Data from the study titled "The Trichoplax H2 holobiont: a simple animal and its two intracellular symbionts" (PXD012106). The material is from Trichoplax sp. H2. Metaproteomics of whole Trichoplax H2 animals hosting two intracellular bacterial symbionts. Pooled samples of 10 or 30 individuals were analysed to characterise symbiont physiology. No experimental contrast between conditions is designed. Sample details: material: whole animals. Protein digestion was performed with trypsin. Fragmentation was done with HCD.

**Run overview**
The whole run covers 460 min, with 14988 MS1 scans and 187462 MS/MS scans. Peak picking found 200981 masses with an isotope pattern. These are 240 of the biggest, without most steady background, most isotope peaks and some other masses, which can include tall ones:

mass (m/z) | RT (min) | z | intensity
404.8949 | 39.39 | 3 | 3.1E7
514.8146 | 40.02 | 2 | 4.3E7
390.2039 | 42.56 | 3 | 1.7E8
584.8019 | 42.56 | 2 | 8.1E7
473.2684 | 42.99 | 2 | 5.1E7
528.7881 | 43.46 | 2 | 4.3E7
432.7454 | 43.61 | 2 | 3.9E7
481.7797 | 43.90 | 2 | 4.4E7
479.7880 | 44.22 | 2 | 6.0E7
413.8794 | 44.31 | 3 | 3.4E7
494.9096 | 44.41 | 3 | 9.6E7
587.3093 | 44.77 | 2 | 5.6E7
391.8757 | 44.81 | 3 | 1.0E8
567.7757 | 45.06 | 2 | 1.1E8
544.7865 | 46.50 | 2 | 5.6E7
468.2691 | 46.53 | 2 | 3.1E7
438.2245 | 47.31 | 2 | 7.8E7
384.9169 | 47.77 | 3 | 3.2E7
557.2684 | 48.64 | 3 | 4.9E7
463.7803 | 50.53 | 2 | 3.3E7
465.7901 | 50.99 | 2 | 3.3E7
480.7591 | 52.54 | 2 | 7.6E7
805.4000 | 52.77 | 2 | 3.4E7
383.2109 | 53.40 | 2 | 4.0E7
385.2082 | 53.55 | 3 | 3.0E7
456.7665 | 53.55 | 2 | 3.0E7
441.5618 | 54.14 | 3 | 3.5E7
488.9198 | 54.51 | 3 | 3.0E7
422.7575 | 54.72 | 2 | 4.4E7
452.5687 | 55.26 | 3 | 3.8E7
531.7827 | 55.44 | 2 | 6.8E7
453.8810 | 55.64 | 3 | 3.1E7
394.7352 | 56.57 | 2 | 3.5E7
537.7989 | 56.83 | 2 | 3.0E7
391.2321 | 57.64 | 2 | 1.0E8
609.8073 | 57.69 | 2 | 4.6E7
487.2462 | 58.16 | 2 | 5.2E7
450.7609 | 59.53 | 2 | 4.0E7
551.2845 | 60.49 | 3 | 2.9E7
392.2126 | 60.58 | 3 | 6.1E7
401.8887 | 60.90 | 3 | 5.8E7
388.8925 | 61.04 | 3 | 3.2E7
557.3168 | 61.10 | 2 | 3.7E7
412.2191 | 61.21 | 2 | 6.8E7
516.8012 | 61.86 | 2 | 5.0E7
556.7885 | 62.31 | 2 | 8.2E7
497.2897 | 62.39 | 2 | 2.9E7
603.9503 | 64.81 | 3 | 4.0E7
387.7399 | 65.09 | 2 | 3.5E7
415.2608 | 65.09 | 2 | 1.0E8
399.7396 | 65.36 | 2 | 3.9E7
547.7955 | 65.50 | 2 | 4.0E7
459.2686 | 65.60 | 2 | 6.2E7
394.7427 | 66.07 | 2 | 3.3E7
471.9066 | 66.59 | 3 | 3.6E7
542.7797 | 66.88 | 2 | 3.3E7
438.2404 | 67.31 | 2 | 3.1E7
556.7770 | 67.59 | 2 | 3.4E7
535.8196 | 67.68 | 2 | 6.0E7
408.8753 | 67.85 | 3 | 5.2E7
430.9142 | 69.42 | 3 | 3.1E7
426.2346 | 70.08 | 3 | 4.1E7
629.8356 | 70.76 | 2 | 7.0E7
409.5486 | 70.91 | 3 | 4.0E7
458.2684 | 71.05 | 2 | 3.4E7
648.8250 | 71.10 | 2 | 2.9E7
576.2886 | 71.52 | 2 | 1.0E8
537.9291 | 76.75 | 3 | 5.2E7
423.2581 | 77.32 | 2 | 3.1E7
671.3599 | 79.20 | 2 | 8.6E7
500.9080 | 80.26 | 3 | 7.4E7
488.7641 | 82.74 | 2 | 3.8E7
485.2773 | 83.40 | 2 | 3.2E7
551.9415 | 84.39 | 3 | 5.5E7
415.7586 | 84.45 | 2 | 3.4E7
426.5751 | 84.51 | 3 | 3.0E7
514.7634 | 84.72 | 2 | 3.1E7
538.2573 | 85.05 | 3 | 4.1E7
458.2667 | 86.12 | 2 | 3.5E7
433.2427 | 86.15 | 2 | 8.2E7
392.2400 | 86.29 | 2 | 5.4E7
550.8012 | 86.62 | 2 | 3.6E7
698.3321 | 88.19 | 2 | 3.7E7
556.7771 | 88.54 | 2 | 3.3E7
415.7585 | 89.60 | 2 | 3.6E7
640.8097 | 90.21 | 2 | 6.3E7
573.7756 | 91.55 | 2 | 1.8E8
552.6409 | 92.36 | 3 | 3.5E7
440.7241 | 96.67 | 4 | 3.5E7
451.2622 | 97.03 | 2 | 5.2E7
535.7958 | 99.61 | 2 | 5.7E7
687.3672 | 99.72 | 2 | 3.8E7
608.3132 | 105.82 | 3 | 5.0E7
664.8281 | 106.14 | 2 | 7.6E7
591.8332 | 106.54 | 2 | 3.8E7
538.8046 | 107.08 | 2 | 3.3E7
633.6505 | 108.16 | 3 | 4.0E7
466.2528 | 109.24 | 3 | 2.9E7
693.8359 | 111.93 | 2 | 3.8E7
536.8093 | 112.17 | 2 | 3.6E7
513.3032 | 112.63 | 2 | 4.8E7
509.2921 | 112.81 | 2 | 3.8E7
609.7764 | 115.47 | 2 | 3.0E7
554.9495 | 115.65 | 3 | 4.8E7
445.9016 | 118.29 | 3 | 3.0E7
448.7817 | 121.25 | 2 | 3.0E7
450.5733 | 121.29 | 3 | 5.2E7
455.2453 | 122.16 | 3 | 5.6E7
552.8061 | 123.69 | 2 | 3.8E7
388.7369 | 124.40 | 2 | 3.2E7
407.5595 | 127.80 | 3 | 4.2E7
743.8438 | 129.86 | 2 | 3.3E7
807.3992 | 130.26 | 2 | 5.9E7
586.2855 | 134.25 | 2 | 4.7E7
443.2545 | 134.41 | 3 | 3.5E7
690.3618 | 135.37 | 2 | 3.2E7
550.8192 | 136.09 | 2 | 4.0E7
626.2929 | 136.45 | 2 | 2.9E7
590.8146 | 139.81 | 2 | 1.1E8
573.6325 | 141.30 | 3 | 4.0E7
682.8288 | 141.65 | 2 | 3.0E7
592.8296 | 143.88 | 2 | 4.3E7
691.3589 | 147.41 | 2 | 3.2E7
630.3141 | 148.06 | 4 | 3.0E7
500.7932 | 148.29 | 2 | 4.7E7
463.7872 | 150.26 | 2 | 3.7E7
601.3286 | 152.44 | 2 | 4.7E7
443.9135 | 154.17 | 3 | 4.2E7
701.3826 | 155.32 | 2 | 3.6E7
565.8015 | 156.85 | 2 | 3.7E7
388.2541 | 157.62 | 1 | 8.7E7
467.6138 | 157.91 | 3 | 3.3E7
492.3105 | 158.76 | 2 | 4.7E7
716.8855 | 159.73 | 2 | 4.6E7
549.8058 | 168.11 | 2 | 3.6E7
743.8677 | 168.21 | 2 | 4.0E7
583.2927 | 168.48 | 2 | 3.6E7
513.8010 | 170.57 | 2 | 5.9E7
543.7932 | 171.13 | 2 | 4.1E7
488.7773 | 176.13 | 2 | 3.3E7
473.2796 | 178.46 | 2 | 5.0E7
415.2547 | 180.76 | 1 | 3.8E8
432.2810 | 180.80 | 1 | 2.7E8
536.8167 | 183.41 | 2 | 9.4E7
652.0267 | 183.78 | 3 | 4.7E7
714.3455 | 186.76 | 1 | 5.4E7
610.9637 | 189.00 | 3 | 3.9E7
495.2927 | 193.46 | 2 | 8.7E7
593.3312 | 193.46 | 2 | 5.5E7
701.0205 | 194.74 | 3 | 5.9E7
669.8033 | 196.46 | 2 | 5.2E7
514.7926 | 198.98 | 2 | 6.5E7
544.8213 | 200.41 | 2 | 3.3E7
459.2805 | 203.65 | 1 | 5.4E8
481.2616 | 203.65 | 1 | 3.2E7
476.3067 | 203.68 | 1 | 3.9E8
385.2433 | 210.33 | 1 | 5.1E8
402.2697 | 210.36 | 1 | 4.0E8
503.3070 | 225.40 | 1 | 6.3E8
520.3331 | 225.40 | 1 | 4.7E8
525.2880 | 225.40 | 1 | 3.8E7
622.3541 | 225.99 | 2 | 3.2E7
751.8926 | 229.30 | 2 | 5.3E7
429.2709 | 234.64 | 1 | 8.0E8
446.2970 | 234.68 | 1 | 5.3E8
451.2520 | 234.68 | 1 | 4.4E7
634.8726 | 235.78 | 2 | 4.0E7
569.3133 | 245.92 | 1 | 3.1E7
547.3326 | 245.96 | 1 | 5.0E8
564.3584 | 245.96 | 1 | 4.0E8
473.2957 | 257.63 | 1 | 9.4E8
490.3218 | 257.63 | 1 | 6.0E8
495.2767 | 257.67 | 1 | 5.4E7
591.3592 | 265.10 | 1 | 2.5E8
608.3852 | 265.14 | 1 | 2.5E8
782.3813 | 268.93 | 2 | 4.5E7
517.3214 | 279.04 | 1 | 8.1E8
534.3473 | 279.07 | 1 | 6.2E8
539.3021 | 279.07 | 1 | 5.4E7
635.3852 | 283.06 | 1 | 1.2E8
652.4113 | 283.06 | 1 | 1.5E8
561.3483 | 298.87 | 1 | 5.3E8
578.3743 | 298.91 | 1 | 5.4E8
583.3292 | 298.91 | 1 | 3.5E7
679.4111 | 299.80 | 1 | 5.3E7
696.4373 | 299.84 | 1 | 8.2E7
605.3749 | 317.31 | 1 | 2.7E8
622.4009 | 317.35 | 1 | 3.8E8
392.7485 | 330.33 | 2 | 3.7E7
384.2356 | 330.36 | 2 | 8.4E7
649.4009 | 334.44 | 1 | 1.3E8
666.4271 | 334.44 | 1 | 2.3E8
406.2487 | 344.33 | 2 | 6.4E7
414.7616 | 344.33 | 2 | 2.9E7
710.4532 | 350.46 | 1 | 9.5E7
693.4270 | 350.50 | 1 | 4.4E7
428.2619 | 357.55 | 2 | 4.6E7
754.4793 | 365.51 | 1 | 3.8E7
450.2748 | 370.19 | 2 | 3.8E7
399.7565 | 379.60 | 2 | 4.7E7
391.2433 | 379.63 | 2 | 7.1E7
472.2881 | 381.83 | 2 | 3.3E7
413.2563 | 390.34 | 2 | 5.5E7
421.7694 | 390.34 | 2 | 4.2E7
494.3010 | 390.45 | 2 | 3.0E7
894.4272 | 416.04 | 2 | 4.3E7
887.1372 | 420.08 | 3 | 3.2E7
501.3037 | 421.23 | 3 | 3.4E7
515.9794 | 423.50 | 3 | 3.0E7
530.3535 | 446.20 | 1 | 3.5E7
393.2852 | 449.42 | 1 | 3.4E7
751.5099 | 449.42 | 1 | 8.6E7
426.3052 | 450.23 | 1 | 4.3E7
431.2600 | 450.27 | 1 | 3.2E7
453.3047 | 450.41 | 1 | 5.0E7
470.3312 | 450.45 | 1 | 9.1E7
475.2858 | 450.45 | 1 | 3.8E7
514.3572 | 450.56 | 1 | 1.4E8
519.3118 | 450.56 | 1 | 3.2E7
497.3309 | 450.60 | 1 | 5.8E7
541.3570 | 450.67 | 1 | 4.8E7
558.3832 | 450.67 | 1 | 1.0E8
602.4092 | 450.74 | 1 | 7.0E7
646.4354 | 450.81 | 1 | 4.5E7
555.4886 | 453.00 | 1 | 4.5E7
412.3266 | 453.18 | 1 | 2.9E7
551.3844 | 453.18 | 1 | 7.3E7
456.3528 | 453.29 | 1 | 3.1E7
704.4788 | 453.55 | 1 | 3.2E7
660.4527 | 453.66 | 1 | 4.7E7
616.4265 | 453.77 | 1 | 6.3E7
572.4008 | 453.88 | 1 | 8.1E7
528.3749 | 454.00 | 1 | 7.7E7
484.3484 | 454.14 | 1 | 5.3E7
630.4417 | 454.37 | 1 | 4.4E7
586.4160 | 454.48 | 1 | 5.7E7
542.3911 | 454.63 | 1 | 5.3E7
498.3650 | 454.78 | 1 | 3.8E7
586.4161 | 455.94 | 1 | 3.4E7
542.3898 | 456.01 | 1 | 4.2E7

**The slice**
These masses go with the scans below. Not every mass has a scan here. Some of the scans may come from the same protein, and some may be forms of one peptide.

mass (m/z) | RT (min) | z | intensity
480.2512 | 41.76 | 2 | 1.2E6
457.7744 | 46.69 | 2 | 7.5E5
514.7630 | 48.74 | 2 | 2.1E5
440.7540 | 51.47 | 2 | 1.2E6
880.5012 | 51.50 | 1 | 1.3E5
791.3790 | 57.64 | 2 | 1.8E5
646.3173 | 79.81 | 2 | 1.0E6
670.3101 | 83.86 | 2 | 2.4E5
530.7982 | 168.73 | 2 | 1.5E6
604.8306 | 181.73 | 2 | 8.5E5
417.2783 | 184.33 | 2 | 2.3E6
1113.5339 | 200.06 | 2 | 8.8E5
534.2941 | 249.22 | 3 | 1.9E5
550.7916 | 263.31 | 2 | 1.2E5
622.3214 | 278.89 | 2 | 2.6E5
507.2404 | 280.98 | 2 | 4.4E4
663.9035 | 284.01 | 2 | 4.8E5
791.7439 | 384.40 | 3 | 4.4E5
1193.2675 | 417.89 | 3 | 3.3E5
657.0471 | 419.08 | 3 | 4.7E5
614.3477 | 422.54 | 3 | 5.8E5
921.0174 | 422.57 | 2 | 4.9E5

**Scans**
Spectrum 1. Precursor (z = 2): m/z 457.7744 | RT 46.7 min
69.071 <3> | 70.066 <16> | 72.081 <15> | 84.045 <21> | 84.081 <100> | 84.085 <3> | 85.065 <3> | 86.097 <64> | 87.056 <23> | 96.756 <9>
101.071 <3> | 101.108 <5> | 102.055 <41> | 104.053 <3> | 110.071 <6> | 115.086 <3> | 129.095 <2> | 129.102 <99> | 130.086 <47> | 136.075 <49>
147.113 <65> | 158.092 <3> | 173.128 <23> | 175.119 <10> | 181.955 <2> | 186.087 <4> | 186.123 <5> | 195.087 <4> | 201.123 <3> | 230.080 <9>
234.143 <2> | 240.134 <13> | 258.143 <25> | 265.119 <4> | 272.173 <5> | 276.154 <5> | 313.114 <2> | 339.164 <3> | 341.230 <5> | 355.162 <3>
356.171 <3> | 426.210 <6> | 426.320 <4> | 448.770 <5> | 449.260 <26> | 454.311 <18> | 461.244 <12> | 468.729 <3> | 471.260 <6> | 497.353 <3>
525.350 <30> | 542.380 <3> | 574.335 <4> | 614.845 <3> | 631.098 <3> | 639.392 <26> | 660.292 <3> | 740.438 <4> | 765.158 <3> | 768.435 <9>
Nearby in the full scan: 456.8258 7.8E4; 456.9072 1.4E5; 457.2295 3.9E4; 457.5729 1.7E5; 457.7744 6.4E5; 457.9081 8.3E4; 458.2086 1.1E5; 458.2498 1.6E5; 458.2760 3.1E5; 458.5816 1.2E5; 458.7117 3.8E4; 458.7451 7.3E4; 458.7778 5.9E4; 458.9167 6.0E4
Annotated peaks:
mz,ion
147.113,y1 +K
276.154,y2 +E
341.230,b3 +RLA
454.311,b4 +L
525.350,b5 +A
639.392,b6 +N
768.435,b7 +E
129.102,y1-H2O
130.086,y1-NH3
258.143,y2-H2O
426.320,a4
497.353,a5
740.438,a7
448.770,precursor-H2O 2+
449.260,precursor-NH3 2+
84.045,imm(E-H2O)
84.081,imm(K-NH3)
86.097,imm(L/I)
87.056,imm(N)
101.108,imm(K)
102.055,imm(E)
Interpretation: RLALANEK
How sure: very strong
Also possible: none
Source protein: Armadillo repeat-containing protein 4 (TRIADDRAFT_63243, B3RRF6, Trichoplax adhaerens)

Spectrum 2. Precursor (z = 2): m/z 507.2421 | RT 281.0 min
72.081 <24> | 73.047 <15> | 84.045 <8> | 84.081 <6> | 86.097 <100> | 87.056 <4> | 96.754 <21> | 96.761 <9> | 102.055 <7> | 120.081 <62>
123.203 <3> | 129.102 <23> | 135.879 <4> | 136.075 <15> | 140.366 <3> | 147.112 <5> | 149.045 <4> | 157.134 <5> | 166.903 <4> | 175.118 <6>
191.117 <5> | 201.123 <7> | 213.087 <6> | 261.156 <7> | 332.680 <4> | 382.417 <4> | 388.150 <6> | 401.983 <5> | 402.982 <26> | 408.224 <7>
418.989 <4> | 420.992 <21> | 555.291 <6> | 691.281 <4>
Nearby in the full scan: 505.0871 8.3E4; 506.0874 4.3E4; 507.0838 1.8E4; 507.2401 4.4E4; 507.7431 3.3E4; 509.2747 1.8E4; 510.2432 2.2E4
Annotated peaks:
mz,ion
147.112,y1 +K
261.156,y2 +N
408.224,y3 +F
555.291,y4 +F
388.150,b3 +(pyro)-QEF
129.102,y1-H2O
84.045,a1
213.087,a2
84.081,imm(K-NH3)
87.056,imm(N)
102.055,imm(E)
120.081,imm(F)
Interpretation: (pyro)-QEFAFFNK
How sure: moderate
Also possible: none
Source protein: Armadillo repeat-containing protein 4 (TRIADDRAFT_63243, B3RRF6, Trichoplax adhaerens), if the peptide is right

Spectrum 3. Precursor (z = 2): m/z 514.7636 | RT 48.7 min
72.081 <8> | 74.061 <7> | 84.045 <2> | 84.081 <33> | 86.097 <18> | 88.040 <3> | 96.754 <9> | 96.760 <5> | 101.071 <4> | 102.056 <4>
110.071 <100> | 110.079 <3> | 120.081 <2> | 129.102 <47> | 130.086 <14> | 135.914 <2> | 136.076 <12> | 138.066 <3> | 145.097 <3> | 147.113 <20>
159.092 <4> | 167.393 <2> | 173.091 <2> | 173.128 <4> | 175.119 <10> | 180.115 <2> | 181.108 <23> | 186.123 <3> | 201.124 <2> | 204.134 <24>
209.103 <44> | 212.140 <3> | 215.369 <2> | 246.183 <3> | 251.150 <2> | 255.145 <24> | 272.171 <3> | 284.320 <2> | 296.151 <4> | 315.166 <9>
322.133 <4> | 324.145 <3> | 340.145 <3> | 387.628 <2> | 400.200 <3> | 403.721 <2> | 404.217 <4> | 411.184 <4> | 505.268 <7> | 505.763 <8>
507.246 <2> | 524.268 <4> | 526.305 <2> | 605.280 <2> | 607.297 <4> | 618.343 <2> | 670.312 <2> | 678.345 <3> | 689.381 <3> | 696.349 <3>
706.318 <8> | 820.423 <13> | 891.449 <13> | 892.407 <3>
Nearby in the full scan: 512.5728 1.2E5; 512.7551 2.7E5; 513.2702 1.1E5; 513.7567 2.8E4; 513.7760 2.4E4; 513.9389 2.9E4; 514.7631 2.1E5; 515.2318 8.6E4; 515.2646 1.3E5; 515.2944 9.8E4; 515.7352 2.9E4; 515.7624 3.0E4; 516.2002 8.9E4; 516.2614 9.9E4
Annotated peaks:
mz,ion
147.113,y1 +K
204.134,y2 +G
404.217,y4 +AE
505.268,y5 +T
618.343,y6 +L
689.381,y7 +A
820.423,y8 +M
891.449,y9 +A
209.103,b2 +HA
340.145,b3 +M
411.184,b4 +A
524.268,b5 +L
696.349,b7 +TA
129.102,y1-H2O
130.086,y1-NH3
186.123,y2-H2O
315.166,y3-H2O
322.133,b3-H2O
607.297,b6-H2O
678.345,b7-H2O
181.108,a2
505.763,precursor-H2O 2+
145.097,TA-CO internal
173.091,TA internal
74.061,imm(T)
84.045,imm(E-H2O)
84.081,imm(K-NH3)
86.097,imm(L/I)
102.056,imm(E)
110.071,imm(H)
Interpretation: HAMALTAEGK
How sure: very strong
Also possible: none
Source protein: RCC1-like domain-containing protein (TRIADDRAFT_64264, B3S7X0, Trichoplax adhaerens)

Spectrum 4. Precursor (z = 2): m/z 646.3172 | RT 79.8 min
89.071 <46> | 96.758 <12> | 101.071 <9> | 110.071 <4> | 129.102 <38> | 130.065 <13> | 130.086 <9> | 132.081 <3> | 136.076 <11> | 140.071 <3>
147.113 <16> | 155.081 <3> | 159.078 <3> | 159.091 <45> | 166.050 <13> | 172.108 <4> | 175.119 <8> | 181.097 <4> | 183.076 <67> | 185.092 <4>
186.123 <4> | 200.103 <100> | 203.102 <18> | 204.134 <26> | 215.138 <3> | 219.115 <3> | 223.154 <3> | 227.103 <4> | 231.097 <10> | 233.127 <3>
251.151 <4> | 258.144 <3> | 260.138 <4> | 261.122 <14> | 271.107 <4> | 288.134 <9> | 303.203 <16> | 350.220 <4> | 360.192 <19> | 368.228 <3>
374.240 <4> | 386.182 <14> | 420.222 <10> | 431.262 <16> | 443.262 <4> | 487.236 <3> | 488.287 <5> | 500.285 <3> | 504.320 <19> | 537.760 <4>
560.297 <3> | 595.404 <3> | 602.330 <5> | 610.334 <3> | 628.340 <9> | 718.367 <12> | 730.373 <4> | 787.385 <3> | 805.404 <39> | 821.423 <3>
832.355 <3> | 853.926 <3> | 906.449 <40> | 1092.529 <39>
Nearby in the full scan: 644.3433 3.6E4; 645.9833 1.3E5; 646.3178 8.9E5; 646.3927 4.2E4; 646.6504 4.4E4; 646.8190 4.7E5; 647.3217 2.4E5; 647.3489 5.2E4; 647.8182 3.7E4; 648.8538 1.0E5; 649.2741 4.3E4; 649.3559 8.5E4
Annotated peaks:
mz,ion
147.113,y1 +K
204.134,y2 +G
303.203,y3 +V
374.240,y4 +A
431.262,y5 +G
560.297,y6 +E
718.367,y8 +AS
805.404,y9 +S
906.449,y10 +T
1092.529,y11 +W
200.103,b2 +AQ
386.182,b3 +W
487.236,b4 +T
129.102,y1-H2O
130.086,y1-NH3
186.123,y2-H2O
787.385,y9-H2O
537.760,y11-H2O 2+
183.076,b2-NH3
172.108,a2
159.078,SA internal
260.138,WT-CO internal
288.134,WT internal
101.071,imm(Q)
159.091,imm(W)
Interpretation: AQWTSASEGAVGK
How sure: very strong
Also possible: none
Source protein: Armadillo repeat-containing protein 4 (TRIADDRAFT_63243, B3RRF6, Trichoplax adhaerens)

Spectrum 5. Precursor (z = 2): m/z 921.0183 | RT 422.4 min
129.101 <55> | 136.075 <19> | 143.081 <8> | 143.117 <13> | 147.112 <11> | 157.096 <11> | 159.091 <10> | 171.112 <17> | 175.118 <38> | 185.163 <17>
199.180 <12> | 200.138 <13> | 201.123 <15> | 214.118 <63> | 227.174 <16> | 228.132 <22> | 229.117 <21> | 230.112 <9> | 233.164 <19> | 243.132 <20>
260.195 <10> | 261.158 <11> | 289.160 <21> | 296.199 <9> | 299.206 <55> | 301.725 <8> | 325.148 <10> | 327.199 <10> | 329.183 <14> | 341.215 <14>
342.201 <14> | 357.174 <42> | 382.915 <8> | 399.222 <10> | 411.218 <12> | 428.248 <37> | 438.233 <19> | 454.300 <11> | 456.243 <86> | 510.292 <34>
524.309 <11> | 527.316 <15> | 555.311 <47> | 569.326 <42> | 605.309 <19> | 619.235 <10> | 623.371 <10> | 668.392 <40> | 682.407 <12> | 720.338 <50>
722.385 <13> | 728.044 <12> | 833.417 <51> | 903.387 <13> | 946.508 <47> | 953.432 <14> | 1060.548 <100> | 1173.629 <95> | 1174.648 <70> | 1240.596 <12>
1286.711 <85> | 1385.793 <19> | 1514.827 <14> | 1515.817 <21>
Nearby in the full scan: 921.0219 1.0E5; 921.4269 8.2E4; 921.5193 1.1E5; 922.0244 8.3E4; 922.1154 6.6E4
Annotated peaks:
mz,ion
147.112,y1 +K
260.195,y2 +I
605.309,y5 +TDE
720.338,y6 +D
833.417,y7 +L
946.508,y8 +L
1060.548,y9 +N
1173.629,y10 +I
1286.711,y11 +L
1385.793,y12 +V
1514.827,y13 +E
157.096,b2 +VG
214.118,b3 +G
327.199,b4 +L
456.243,b5 +E
555.311,b6 +V
668.392,b7 +L
438.233,b5-H2O
129.101,a2
299.206,a4
428.248,a5
527.316,a6
143.117,GL-CO internal
171.112,GL internal
199.180,LI-CO internal
200.138,IN-CO internal
201.123,EV-CO internal
227.174,LI internal
228.132,IN internal
229.117,EV internal
243.132,LE internal
341.215,LIN internal
342.201,LEV internal
357.174,GGLE internal
399.222,GLEV internal
454.300,LINL internal
1515.817,y13 isotope
Interpretation: VGGLEVLINLLDTDEIK
How sure: very strong
Also possible: none
Source protein: Armadillo repeat-containing protein 4 (TRIADDRAFT_63243, B3RRF6, Trichoplax adhaerens)

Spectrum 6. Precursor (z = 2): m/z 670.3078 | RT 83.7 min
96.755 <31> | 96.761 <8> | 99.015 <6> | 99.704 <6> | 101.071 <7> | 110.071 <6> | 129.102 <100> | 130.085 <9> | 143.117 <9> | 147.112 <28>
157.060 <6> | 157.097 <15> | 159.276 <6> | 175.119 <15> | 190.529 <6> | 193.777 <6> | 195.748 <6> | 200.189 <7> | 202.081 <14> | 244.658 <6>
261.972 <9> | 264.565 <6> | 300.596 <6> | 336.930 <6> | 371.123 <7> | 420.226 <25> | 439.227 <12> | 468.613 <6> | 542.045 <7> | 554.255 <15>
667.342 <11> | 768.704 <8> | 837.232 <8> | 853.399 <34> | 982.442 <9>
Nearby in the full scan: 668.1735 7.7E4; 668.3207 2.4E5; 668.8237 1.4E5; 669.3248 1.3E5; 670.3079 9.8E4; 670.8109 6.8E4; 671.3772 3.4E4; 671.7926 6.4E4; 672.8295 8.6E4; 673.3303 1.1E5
Annotated peaks:
mz,ion
175.119,y1 +R
439.227,y3 +YT
554.255,y4 +D
667.342,y5 +I
853.399,y7 +GE
982.442,y8 +E
157.097,b2 +GV
129.102,a2
202.081,SN internal
Interpretation: GVSNEGEIDYTR
How sure: very strong
Also possible: none
Source protein: Armadillo repeat-containing protein 4 (TRIADDRAFT_63243, B3RRF6, Trichoplax adhaerens)

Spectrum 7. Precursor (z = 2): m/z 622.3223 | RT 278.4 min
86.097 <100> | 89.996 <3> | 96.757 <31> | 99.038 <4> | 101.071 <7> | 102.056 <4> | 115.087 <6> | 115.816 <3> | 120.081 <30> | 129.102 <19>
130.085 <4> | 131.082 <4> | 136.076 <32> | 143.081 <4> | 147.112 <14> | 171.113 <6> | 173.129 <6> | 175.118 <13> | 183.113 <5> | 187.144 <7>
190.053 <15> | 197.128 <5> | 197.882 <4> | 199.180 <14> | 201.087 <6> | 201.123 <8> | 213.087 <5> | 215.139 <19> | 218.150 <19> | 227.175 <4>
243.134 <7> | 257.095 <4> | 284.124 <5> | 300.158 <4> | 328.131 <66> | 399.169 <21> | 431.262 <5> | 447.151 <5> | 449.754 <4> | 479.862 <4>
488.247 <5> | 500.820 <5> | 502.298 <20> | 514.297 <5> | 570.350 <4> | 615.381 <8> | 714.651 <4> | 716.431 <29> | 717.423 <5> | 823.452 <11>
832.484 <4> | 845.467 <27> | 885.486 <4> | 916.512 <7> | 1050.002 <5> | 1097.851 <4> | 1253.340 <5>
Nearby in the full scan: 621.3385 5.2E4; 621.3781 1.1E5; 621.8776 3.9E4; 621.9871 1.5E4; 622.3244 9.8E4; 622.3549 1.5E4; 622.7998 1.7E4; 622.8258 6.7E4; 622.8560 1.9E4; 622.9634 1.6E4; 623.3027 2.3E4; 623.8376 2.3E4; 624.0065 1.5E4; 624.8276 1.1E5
Annotated peaks:
mz,ion
147.112,y1 +K
218.150,y2 +A
431.262,y4 +NV
502.298,y5 +A
615.381,y6 +I
716.431,y7 +T
845.467,y8 +E
916.512,y9 +A
257.095,b2 +C(pyrocam)L
328.131,b3 +A
399.169,b4 +A
129.102,y1-H2O
130.085,y1-NH3
201.123,y2-NH3
449.754,y9-H2O 2+
115.087,AA-CO internal
143.081,AA internal
171.113,VA internal
187.144,TI-CO internal
197.128,TI-H2O internal
201.087,AE internal
215.139,TI internal
86.097,imm(L/I)
102.056,imm(E)
Interpretation: C(pyrocam)LAAETIANVAK
How sure: moderate
Also possible: none
Source protein: Armadillo repeat-containing protein 4 (TRIADDRAFT_63243, B3RRF6, Trichoplax adhaerens), if the peptide is right

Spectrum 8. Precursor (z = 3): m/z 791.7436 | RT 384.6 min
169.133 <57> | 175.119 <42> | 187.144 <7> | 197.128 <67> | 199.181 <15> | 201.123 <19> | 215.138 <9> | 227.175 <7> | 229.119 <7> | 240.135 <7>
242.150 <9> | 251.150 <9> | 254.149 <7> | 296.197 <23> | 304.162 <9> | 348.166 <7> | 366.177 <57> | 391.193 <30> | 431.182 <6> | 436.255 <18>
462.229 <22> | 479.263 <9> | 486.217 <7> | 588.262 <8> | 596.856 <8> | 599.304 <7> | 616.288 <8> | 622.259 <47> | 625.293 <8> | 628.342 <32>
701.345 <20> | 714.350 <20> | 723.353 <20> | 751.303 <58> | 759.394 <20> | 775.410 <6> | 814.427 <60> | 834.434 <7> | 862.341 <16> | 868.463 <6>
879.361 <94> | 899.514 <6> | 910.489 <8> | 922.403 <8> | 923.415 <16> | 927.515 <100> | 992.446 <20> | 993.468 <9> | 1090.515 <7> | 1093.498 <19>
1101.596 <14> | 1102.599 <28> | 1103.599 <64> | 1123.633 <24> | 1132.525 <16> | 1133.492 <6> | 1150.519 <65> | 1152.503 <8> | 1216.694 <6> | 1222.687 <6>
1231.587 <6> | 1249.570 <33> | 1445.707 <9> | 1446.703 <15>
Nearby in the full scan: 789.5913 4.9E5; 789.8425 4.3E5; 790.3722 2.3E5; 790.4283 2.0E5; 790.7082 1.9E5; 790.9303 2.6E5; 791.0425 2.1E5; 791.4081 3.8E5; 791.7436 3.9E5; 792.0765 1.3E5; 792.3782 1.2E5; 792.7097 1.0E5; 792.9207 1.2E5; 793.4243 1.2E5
Annotated peaks:
mz,ion
175.119,y1 +R
304.162,y2 +E
391.193,y3 +S
462.229,y4 +A
622.259,y5 +C(cam)
751.303,y6 +E
879.361,y7 +Q
992.446,y8 +L
1093.498,y9 +T
1150.519,y10 +G
1249.570,y11 +V
625.293,y11 2+
1445.707,y13 +PV
723.353,y13 2+
588.262,b5
701.345,b6 +I
814.427,b7 +L
927.515,b8 +I
1123.633,b10 +PV
862.341,y7-NH3
431.182,y7-H2O 2+
1133.492,y10-NH3
616.288,y11-H2O 2+
714.350,y13-H2O 2+
910.489,b8-NH3
899.514,a8
169.133,PV-CO internal
187.144,TL-CO internal
197.128,PV internal
199.181,IL-CO internal
215.138,TL internal
227.175,IL internal
242.150,LQ internal
296.197,PVV internal
486.217,NEEI internal
1446.703,y13 isotope
Interpretation: SKNEEILIPVVGTLQEC(cam)ASER isolated at M+1
How sure: very strong
Also possible: none
Source protein: Armadillo repeat-containing protein 4 (TRIADDRAFT_63243, B3RRF6, Trichoplax adhaerens)

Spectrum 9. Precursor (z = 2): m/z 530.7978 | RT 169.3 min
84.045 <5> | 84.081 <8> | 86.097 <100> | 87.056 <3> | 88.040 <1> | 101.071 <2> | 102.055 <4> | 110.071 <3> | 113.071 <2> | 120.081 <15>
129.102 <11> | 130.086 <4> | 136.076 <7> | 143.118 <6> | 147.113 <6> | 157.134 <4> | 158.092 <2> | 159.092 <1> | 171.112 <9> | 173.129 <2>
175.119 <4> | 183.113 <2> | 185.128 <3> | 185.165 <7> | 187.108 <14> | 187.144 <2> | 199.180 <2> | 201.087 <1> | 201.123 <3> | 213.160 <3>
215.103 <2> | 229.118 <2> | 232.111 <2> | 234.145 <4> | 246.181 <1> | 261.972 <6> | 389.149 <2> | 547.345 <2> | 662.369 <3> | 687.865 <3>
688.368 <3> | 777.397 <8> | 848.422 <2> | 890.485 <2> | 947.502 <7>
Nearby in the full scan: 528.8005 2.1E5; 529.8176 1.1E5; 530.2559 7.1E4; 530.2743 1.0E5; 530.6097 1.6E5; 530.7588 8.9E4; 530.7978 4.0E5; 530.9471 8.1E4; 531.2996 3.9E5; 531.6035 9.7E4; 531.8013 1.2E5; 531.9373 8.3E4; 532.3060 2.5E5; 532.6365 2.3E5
Annotated peaks:
mz,ion
147.113,y1 +K
246.181,y2 +V
547.345,y5 +TSL
662.369,y6 +D
777.397,y7 +D
890.485,y8 +I
947.502,y9 +G
171.112,b2 +IG
129.102,y1-H2O
130.086,y1-NH3
143.118,a2
173.129,SL-CO internal
183.113,SL-H2O internal
185.165,LV-CO internal
201.123,SL internal
213.160,LV internal
229.118,ID internal
84.081,imm(K-NH3)
86.097,imm(L/I)
88.040,imm(D)
Interpretation: IGIDDTSLVK
How sure: very strong
Also possible: none
Source protein: Armadillo repeat-containing protein 4 (TRIADDRAFT_63243, B3RRF6, Trichoplax adhaerens)

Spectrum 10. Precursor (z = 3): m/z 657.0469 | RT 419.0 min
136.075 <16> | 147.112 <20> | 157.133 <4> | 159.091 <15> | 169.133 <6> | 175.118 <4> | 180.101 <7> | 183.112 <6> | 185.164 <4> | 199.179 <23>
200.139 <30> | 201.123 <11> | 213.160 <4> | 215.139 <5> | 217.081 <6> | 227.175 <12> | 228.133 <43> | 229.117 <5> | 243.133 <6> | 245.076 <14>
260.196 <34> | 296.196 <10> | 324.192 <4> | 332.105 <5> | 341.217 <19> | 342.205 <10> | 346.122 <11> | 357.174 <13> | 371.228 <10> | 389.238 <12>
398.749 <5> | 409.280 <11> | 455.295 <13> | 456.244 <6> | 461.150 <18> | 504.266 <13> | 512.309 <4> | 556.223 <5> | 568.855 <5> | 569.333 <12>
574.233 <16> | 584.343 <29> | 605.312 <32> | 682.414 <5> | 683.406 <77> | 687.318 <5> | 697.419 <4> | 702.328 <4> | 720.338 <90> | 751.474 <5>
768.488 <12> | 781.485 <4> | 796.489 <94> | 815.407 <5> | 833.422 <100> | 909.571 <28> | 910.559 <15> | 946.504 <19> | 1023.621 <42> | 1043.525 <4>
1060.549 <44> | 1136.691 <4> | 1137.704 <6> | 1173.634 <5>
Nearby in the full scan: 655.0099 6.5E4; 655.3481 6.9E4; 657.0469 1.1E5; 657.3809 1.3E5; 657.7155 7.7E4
Compared with scan 5, this peptide measures about 128.10 Da heavier. Recurring here: that scan's y1, y2, y5, y6, y7, y8, y9 and y10. Shifted by that mass: that scan's b4 to 455.295 (b5 here), b5 to 584.343 (b6 here), b6 to 683.406 (b7 here), b7 to 796.489 (b8 here).
Annotated peaks:
mz,ion
147.112,y1 +K
260.196,y2 +I
389.238,y3 +E
504.266,y4 +D
605.312,y5 +T
720.338,y6 +D
833.422,y7 +L
946.504,y8 +L
1060.549,y9 +N
1173.634,y10 +I
455.295,b5
584.343,b6 +E
683.406,b7 +V
342.205,b7 2+
796.489,b8 +L
398.749,b8 2+
909.571,b9 +I
1023.621,b10 +N
512.309,b10 2+
1136.691,b11 +L
568.855,b11 2+
371.228,y3-H2O
702.328,y6-H2O
815.407,y7-H2O
1043.525,y9-NH3
185.164,VL-CO internal
199.179,LI-CO internal
200.139,IN-CO internal
201.123,EV-CO internal
213.160,VL internal
215.139,LE-CO internal
217.081,DT internal
227.175,LI internal
228.133,IN internal
229.117,EV internal
243.133,LE internal
245.076,DE internal
332.105,DTD internal
341.217,LIN internal
346.122,TDE internal
357.174,GGLE internal
456.244,NLLD internal
461.150,DTDE internal
1137.704,b11 isotope
Interpretation: KVGGLEVLINLLDTDEIK
How sure: very strong
Also possible: none
Source protein: Armadillo repeat-containing protein 4 (TRIADDRAFT_63243, B3RRF6, Trichoplax adhaerens)

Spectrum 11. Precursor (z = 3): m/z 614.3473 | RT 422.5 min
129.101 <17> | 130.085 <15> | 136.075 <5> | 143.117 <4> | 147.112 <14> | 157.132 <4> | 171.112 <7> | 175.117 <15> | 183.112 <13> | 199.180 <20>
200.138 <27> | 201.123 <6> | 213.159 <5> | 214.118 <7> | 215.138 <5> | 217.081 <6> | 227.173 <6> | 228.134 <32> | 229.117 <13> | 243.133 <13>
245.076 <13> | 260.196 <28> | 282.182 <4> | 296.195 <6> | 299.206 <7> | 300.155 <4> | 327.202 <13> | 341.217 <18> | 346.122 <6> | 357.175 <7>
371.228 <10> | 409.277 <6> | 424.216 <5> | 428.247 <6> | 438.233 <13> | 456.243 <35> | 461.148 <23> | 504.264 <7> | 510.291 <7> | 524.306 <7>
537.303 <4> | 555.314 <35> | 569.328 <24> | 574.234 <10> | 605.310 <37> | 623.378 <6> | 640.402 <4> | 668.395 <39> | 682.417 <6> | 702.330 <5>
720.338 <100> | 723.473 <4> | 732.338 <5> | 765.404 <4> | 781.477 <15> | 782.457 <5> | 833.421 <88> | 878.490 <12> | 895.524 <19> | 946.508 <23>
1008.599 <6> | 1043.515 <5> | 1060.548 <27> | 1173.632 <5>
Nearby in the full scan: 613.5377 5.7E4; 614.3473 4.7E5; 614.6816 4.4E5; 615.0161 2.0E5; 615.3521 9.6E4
Same neutral mass as scan 5, in a different charge state and at about the same time. Recurring here: scan 5's y1, y2, y5, y6, y7, y8, y9 and y10.
Annotated peaks:
mz,ion
147.112,y1 +K
260.196,y2 +I
504.264,y4 +DE
605.310,y5 +T
720.338,y6 +D
833.421,y7 +L
946.508,y8 +L
1060.548,y9 +N
1173.632,y10 +I
214.118,b3 +VGG
327.202,b4 +L
456.243,b5 +E
555.314,b6 +V
668.395,b7 +L
781.477,b8 +I
895.524,b9 +N
1008.599,b10 +L
130.085,y1-NH3
371.228,y3-H2O
702.330,y6-H2O
1043.515,y9-NH3
438.233,b5-H2O
537.303,b6-H2O
878.490,b9-NH3
129.101,a2
299.206,a4
428.247,a5
640.402,a7
143.117,GL-CO internal
171.112,GL internal
199.180,LI-CO internal
200.138,IN-CO internal
201.123,EV-CO internal
213.159,VL internal
215.138,LE-CO internal
217.081,DT internal
227.173,LI internal
228.134,IN internal
229.117,EV internal
243.133,LE internal
245.076,DE internal
300.155,GLE internal
341.217,LIN internal
346.122,TDE internal
357.175,GGLE internal
461.148,DTDE internal
Interpretation: VGGLEVLINLLDTDEIK
How sure: very strong
Also possible: none
Source protein: Armadillo repeat-containing protein 4 (TRIADDRAFT_63243, B3RRF6, Trichoplax adhaerens)

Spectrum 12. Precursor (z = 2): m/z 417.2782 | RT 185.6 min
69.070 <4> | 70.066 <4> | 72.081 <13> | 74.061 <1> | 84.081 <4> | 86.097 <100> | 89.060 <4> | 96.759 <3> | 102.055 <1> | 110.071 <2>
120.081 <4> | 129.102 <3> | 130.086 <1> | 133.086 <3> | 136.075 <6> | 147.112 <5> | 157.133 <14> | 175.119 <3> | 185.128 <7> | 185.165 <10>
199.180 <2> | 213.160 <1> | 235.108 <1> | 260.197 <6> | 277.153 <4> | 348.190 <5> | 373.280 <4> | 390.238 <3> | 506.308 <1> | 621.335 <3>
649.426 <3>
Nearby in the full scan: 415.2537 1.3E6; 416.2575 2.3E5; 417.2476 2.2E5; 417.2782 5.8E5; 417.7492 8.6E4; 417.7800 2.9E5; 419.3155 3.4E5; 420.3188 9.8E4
Annotated peaks:
mz,ion
147.112,y1 +K
260.197,y2 +L
373.280,y3 +I
649.426,y5 +YL
185.128,b2 +IA
348.190,b3 +Y
129.102,y1-H2O
130.086,y1-NH3
157.133,a2
235.108,AY internal
277.153,YL internal
390.238,YLI internal
84.081,imm(K-NH3)
86.097,imm(L/I)
136.075,imm(Y)
Interpretation: IAYLILK
How sure: weak
Also possible: IAYIIIK, weak
These differ only by I and L, which have the same mass.
Source protein: Armadillo repeat-containing protein 4 (TRIADDRAFT_63243, B3RRF6, Trichoplax adhaerens)

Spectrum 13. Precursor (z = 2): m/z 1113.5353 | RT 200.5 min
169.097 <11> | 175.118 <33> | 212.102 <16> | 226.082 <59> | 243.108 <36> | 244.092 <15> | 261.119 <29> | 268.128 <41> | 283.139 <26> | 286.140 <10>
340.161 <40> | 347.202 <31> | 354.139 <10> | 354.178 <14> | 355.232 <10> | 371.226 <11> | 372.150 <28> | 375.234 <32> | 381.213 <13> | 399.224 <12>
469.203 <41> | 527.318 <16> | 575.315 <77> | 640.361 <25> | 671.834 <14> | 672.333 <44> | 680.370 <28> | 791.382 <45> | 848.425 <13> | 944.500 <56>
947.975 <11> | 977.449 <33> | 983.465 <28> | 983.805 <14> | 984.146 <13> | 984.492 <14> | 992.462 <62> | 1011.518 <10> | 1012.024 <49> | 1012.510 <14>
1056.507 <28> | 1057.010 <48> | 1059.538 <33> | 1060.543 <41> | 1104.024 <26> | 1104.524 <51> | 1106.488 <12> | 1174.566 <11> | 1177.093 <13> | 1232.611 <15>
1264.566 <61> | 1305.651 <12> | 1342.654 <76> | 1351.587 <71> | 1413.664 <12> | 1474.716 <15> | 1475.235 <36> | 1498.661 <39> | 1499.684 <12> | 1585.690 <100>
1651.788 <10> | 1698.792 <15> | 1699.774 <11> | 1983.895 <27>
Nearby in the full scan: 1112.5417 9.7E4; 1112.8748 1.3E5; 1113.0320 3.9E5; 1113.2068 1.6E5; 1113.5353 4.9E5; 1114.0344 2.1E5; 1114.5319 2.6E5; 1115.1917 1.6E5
Annotated peaks: none
Interpretation: unassigned

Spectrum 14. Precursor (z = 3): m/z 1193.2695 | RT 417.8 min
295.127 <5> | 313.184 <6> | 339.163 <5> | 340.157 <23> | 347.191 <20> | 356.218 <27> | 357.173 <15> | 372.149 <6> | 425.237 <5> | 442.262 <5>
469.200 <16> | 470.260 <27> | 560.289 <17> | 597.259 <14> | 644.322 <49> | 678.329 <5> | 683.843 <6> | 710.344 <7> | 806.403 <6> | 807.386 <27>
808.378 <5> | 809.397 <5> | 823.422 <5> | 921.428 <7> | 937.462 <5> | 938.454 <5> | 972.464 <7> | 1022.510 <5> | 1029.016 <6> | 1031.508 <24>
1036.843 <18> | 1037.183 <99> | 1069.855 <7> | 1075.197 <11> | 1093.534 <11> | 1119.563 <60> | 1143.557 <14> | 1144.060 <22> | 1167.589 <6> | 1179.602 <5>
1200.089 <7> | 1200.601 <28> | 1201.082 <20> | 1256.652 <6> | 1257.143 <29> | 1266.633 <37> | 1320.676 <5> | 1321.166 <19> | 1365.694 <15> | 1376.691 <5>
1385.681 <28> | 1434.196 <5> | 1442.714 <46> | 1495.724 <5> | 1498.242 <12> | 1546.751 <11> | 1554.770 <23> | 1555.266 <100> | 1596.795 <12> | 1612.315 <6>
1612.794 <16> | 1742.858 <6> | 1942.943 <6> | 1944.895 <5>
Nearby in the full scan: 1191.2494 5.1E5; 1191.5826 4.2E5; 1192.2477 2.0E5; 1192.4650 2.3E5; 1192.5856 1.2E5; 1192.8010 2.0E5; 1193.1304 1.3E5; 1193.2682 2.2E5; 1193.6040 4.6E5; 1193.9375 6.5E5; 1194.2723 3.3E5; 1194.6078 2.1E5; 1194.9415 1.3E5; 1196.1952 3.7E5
Annotated peaks:
mz,ion
347.191,y3 +AEK
644.322,y6 +PAE
807.386,y7 +Y
1022.510,y9 +SK
1119.563,y10 +P
560.289,y10 2+
1266.633,y11 +F
1365.694,y12 +V
1742.858,y15 +FTE
1942.943,y17 +AE
1143.557,y20 2+ +TEI
1200.089,y21 2+ +L
1256.652,y22 2+ +L
1320.676,y23 2+ +Q
1554.770,y27 2+
356.218,b3 +LEI
470.260,b4 +N
938.454,b8
1179.602,b10 +QL
921.428,b8-NH3
1376.691,b12-NH3
442.262,a4
313.184,PSK internal
339.163,EIN-H2O internal
357.173,EIN internal
372.149,QNE internal
469.200,PQNE internal
597.259,PQNEQ internal
710.344,PQNEQL internal
1144.060,y20 2+ isotope
Interpretation: LEINPQNEQLLTEIAEFTEVFPSKYPAEAEK
How sure: very strong
Also possible: none
Source protein: Armadillo repeat-containing protein 4 (TRIADDRAFT_63243, B3RRF6, Trichoplax adhaerens)

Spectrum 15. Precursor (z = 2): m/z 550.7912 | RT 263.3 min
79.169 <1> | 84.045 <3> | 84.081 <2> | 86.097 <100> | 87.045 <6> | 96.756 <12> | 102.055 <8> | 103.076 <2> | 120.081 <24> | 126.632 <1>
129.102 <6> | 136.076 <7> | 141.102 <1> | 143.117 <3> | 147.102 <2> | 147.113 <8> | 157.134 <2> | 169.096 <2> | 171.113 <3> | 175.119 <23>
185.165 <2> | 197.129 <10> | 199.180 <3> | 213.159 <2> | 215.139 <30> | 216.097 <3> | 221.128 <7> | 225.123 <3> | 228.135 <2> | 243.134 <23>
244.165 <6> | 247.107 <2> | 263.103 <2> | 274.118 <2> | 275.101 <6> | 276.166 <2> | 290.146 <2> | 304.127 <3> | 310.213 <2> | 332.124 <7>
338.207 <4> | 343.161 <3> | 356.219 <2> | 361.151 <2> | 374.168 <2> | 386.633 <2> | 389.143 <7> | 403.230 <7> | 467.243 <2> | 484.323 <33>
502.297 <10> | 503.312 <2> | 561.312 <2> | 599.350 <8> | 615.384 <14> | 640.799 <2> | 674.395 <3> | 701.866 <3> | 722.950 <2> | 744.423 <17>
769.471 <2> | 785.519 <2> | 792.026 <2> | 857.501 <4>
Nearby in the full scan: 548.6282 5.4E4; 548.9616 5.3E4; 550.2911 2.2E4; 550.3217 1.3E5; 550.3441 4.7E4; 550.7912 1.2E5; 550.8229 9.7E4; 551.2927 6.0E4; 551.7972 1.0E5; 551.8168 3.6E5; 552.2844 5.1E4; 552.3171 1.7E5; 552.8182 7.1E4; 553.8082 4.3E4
Annotated peaks:
mz,ion
175.119,y1 +R
484.323,y4 +PLV
599.350,y5 +D
275.101,b2 +(pyro)-QY
332.124,b3 +G
389.143,b4 +G
84.045,a1
247.107,a2
304.127,a3
361.151,a4
143.117,GL-CO internal
171.113,GL internal
185.165,LV-CO internal
213.159,LV internal
228.135,GGL internal
310.213,PLV internal
343.161,GGLD internal
86.097,imm(L/I)
136.076,imm(Y)
Interpretation: (pyro)-QYGGLDPLVR
How sure: very strong
Also possible: none
Source protein: Armadillo repeat-containing protein 4 (TRIADDRAFT_63243, B3RRF6, Trichoplax adhaerens)
Probable co-eluting peptide: ELIELVLDR/2 at m/z 550.32, with b2 243.134, y2 290.146, b3 356.219, y3 403.230, y4 502.297, y5 615.384, y6 744.423, y7 857.501

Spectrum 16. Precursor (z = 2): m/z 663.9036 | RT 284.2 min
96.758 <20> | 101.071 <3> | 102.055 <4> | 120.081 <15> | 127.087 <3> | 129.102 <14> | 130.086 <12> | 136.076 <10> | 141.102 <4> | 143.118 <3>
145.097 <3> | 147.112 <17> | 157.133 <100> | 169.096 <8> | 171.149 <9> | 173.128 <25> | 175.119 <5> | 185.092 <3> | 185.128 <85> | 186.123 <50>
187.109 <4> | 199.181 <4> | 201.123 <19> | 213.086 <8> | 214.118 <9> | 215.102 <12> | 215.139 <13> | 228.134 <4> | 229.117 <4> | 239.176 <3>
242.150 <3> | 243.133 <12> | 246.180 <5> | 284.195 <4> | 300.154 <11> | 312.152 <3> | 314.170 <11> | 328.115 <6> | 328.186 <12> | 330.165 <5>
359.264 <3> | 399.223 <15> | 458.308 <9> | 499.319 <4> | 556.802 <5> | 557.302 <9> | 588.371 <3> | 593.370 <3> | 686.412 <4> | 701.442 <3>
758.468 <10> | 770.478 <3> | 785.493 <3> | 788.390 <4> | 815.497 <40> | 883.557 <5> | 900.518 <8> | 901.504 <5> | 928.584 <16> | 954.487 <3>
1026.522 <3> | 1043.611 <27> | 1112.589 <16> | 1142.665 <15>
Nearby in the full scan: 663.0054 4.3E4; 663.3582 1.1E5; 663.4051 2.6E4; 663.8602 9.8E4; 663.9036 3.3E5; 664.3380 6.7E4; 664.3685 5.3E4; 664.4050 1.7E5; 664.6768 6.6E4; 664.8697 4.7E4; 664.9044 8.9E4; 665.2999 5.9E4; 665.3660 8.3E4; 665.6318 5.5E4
Annotated peaks:
mz,ion
147.112,y1 +K
246.180,y2 +V
359.264,y3 +L
588.371,y5 +QT
701.442,y6 +L
758.468,y7 +G
815.497,y8 +G
928.584,y9 +L
1043.611,y10 +D
1142.665,y11 +V
185.128,b2 +AI
284.195,b3 +V
399.223,b4 +D
129.102,y1-H2O
130.086,y1-NH3
157.133,a2
187.109,VD-CO internal
201.123,DL-CO internal
215.102,VD internal
215.139,TL internal
228.134,LGG internal
229.117,DL internal
242.150,LQ internal
328.186,IVD internal
101.071,imm(Q)
Interpretation: AIVDLGGLQTLVK
How sure: very strong
Also possible: none
Source protein: Armadillo repeat-containing protein 4 (TRIADDRAFT_63243, B3RRF6, Trichoplax adhaerens)
Probable co-eluting peptide: NVPDDVLDLVAR/2 at m/z 663.36, with y1 175.119, b2 214.118, y4 458.308, y6 686.412, y8 900.518, y10 1112.589

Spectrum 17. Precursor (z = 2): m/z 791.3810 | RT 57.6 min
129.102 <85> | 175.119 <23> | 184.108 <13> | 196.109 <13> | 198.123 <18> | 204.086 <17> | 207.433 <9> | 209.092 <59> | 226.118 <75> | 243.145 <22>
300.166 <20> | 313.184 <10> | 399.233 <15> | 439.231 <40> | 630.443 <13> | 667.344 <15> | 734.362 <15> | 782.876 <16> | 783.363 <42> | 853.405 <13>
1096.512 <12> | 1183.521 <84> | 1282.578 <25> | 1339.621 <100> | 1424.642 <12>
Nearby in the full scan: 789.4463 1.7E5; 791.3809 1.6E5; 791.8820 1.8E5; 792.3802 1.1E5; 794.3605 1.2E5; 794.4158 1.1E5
Compared with scan 6, the neutral mass is about 242.15 Da heavier. The peaks in common include that scan's y1, y3, y5 and y7. Moved by the same mass: that scan's b2 to 399.233 (b4 here).
Annotated peaks:
mz,ion
175.119,y1 +R
439.231,y3 +YT
667.344,y5 +ID
853.405,y7 +GE
1183.521,y10 +SNE
1282.578,y11 +V
1339.621,y12 +G
734.362,y13 2+ +K
243.145,b2 +NK
300.166,b3 +G
399.233,b4 +V
226.118,b2-NH3
782.876,precursor-NH3 2+
Interpretation: NKGVSNEGEIDYTR
How sure: very strong
Also possible: none
Source protein: Armadillo repeat-containing protein 4 (TRIADDRAFT_63243, B3RRF6, Trichoplax adhaerens)

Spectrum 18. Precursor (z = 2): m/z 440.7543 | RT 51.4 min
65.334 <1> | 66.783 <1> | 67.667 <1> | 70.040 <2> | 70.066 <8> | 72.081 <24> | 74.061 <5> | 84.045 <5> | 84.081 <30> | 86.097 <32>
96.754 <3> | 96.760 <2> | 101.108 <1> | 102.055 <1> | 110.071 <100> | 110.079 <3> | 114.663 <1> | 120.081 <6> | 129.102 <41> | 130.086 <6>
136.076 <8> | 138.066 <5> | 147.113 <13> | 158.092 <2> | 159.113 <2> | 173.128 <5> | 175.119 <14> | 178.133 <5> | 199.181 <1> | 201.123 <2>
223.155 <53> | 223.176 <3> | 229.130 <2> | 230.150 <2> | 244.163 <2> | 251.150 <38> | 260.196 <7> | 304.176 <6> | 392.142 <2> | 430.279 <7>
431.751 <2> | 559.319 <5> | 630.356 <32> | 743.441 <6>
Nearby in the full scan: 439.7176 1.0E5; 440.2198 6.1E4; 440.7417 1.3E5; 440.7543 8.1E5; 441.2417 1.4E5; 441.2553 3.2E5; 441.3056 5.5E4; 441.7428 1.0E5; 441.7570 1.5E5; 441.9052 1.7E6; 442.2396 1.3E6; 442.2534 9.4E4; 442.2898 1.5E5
Annotated peaks:
mz,ion
175.119,y1 +R
430.279,y4 +AIA
559.319,y5 +E
630.356,y6 +A
743.441,y7 +L
251.150,b2 +HL
158.092,y1-NH3
229.130,y2-NH3
304.176,b3-H2O
223.155,a2
431.751,precursor-H2O 2+
84.045,imm(E-H2O)
86.097,imm(L/I)
102.055,imm(E)
110.071,imm(H)
Interpretation: HLAEAIAR
How sure: very strong
Also possible: none
Source protein: Armadillo repeat-containing protein 4 (TRIADDRAFT_63243, B3RRF6, Trichoplax adhaerens)

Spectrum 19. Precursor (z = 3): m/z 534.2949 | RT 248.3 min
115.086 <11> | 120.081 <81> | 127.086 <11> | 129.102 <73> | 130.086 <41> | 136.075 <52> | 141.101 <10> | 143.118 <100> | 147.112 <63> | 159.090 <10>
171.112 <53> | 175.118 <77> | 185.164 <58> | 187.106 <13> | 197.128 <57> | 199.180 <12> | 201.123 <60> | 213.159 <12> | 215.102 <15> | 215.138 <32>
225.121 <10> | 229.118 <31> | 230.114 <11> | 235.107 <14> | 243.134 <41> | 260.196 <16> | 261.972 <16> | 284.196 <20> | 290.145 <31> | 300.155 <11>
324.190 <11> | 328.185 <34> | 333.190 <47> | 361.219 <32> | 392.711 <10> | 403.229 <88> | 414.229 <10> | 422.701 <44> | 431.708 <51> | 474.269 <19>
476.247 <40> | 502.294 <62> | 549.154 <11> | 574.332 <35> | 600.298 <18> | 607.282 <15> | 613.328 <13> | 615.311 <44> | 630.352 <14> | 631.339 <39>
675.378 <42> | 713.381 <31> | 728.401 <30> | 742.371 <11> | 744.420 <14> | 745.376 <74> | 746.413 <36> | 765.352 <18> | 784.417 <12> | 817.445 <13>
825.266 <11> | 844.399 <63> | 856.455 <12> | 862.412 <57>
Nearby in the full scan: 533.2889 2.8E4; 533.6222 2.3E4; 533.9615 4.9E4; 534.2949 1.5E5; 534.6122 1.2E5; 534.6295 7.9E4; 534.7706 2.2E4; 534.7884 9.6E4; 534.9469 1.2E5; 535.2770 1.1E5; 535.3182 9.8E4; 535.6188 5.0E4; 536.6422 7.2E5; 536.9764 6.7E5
Annotated peaks:
mz,ion
147.112,y1 +K
333.190,y2 +W
574.332,y5 +GAI
675.378,y6 +T
746.413,y7 +A
817.445,y8 +A
600.298,b5
713.381,b6 +L
784.417,b7 +A
392.711,b7 2+
129.102,y1-H2O
130.086,y1-NH3
728.401,y7-H2O
235.107,b4-H2O 2+
159.090,imm(W)
Interpretation: DNKELLAAATGAIWK
How sure: very strong
Also possible: none
Source protein: Armadillo repeat-containing protein 4 (TRIADDRAFT_63243, B3RRF6, Trichoplax adhaerens)

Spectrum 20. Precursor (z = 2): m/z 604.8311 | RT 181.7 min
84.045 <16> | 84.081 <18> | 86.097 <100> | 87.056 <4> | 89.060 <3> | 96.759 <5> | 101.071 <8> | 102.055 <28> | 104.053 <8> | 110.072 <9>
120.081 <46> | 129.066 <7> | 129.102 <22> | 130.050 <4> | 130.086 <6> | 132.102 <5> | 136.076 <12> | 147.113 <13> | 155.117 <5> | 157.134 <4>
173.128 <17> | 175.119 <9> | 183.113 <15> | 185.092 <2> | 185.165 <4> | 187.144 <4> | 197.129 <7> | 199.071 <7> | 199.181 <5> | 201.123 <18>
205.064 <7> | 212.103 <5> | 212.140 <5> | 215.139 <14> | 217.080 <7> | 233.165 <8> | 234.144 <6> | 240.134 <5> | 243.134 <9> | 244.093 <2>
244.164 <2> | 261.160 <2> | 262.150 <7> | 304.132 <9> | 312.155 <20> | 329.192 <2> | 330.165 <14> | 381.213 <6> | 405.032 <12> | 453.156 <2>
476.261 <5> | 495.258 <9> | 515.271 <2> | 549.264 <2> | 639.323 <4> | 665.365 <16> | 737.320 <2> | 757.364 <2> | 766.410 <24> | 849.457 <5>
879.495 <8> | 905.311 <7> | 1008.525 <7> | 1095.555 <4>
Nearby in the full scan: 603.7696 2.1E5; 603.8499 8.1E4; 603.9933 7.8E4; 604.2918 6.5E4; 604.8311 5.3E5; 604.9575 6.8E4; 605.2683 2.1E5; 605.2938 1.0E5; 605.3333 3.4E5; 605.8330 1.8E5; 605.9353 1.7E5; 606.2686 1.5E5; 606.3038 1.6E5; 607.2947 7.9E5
Annotated peaks:
mz,ion
147.113,y1 +K
234.144,y2 +S
381.213,y3 +F
495.258,y4 +N
665.365,y6 +GI
766.410,y7 +T
879.495,y8 +L
1008.525,y9 +E
1095.555,y10 +S
201.123,b2 +LS
330.165,b3 +E
129.102,y1-H2O
130.086,y1-NH3
183.113,b2-H2O
312.155,b3-H2O
173.128,a2
187.144,LT-CO internal
197.129,LT-H2O internal
199.071,SE-H2O internal
215.139,LT internal
217.080,SE internal
243.134,EL internal
84.045,imm(E-H2O)
84.081,imm(K-NH3)
86.097,imm(L/I)
87.056,imm(N)
102.055,imm(E)
120.081,imm(F)
Interpretation: LSELTGINFSK
How sure: very strong
Also possible: none
Source protein: AB hydrolase-1 domain-containing protein (TRIADDRAFT_30313, B3S706, Trichoplax adhaerens)
Probable co-eluting peptide: GADDPLYFPGR/2 at m/z 604.29, with b2 129.066, y1 175.119, b3 244.093, y3 329.192, y4 476.261, y5 639.323, y7 849.457

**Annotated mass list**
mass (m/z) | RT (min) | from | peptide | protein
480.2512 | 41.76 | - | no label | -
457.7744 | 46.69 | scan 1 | RLALANEK | Armadillo repeat-containing protein 4 (B3RRF6)
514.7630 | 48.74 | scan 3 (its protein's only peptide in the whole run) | HAMALTAEGK | RCC1-like domain-containing protein (B3S7X0) (rests on one peptide)
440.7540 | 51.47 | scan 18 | HLAEAIAR | Armadillo repeat-containing protein 4 (B3RRF6)
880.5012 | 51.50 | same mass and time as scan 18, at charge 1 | HLAEAIAR | Armadillo repeat-containing protein 4 (B3RRF6)
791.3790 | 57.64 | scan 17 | NKGVSNEGEIDYTR | Armadillo repeat-containing protein 4 (B3RRF6)
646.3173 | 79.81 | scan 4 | AQWTSASEGAVGK | Armadillo repeat-containing protein 4 (B3RRF6)
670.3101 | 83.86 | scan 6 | GVSNEGEIDYTR | Armadillo repeat-containing protein 4 (B3RRF6)
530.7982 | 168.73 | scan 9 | IGIDDTSLVK | Armadillo repeat-containing protein 4 (B3RRF6)
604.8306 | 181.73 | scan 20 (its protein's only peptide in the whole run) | LSELTGINFSK | AB hydrolase-1 domain-containing protein (B3S706) (rests on one peptide)
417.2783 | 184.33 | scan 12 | IAYLILK (I or L uncertain) | Armadillo repeat-containing protein 4 (B3RRF6)
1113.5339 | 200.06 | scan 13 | no label | -
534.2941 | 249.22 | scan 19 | DNKELLAAATGAIWK | Armadillo repeat-containing protein 4 (B3RRF6)
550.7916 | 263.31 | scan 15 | (pyro)-QYGGLDPLVR | Armadillo repeat-containing protein 4 (B3RRF6)
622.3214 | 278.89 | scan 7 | C(pyrocam)LAAETIANVAK (uncertain) | Armadillo repeat-containing protein 4 (B3RRF6), if the peptide is right
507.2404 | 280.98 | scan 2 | (pyro)-QEFAFFNK (uncertain) | Armadillo repeat-containing protein 4 (B3RRF6), if the peptide is right
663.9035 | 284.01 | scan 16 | AIVDLGGLQTLVK | Armadillo repeat-containing protein 4 (B3RRF6)
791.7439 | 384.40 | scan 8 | SKNEEILIPVVGTLQEC(cam)ASER isolated at M+1 | Armadillo repeat-containing protein 4 (B3RRF6)
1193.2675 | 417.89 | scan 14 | LEINPQNEQLLTEIAEFTEVFPSKYPAEAEK | Armadillo repeat-containing protein 4 (B3RRF6)
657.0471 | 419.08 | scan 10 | KVGGLEVLINLLDTDEIK | Armadillo repeat-containing protein 4 (B3RRF6)
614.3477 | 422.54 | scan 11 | VGGLEVLINLLDTDEIK | Armadillo repeat-containing protein 4 (B3RRF6)
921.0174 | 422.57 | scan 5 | VGGLEVLINLLDTDEIK | Armadillo repeat-containing protein 4 (B3RRF6)

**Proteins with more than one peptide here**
- Scans 1, 4, 5, 6, 8, 9, 10, 11, 12, 14, 15, 16, 17, 18 and 19: 14 peptides of Armadillo repeat-containing protein 4 (TRIADDRAFT_63243, B3RRF6, Trichoplax adhaerens). These scans cover residues 9-52, 151-160, 261-267, 287-300, 452-469, 490-502, 590-610, 659-668, 674-688, 888-895 and 980-987 of its 991 residues. Scans 2 and 7 may belong here too.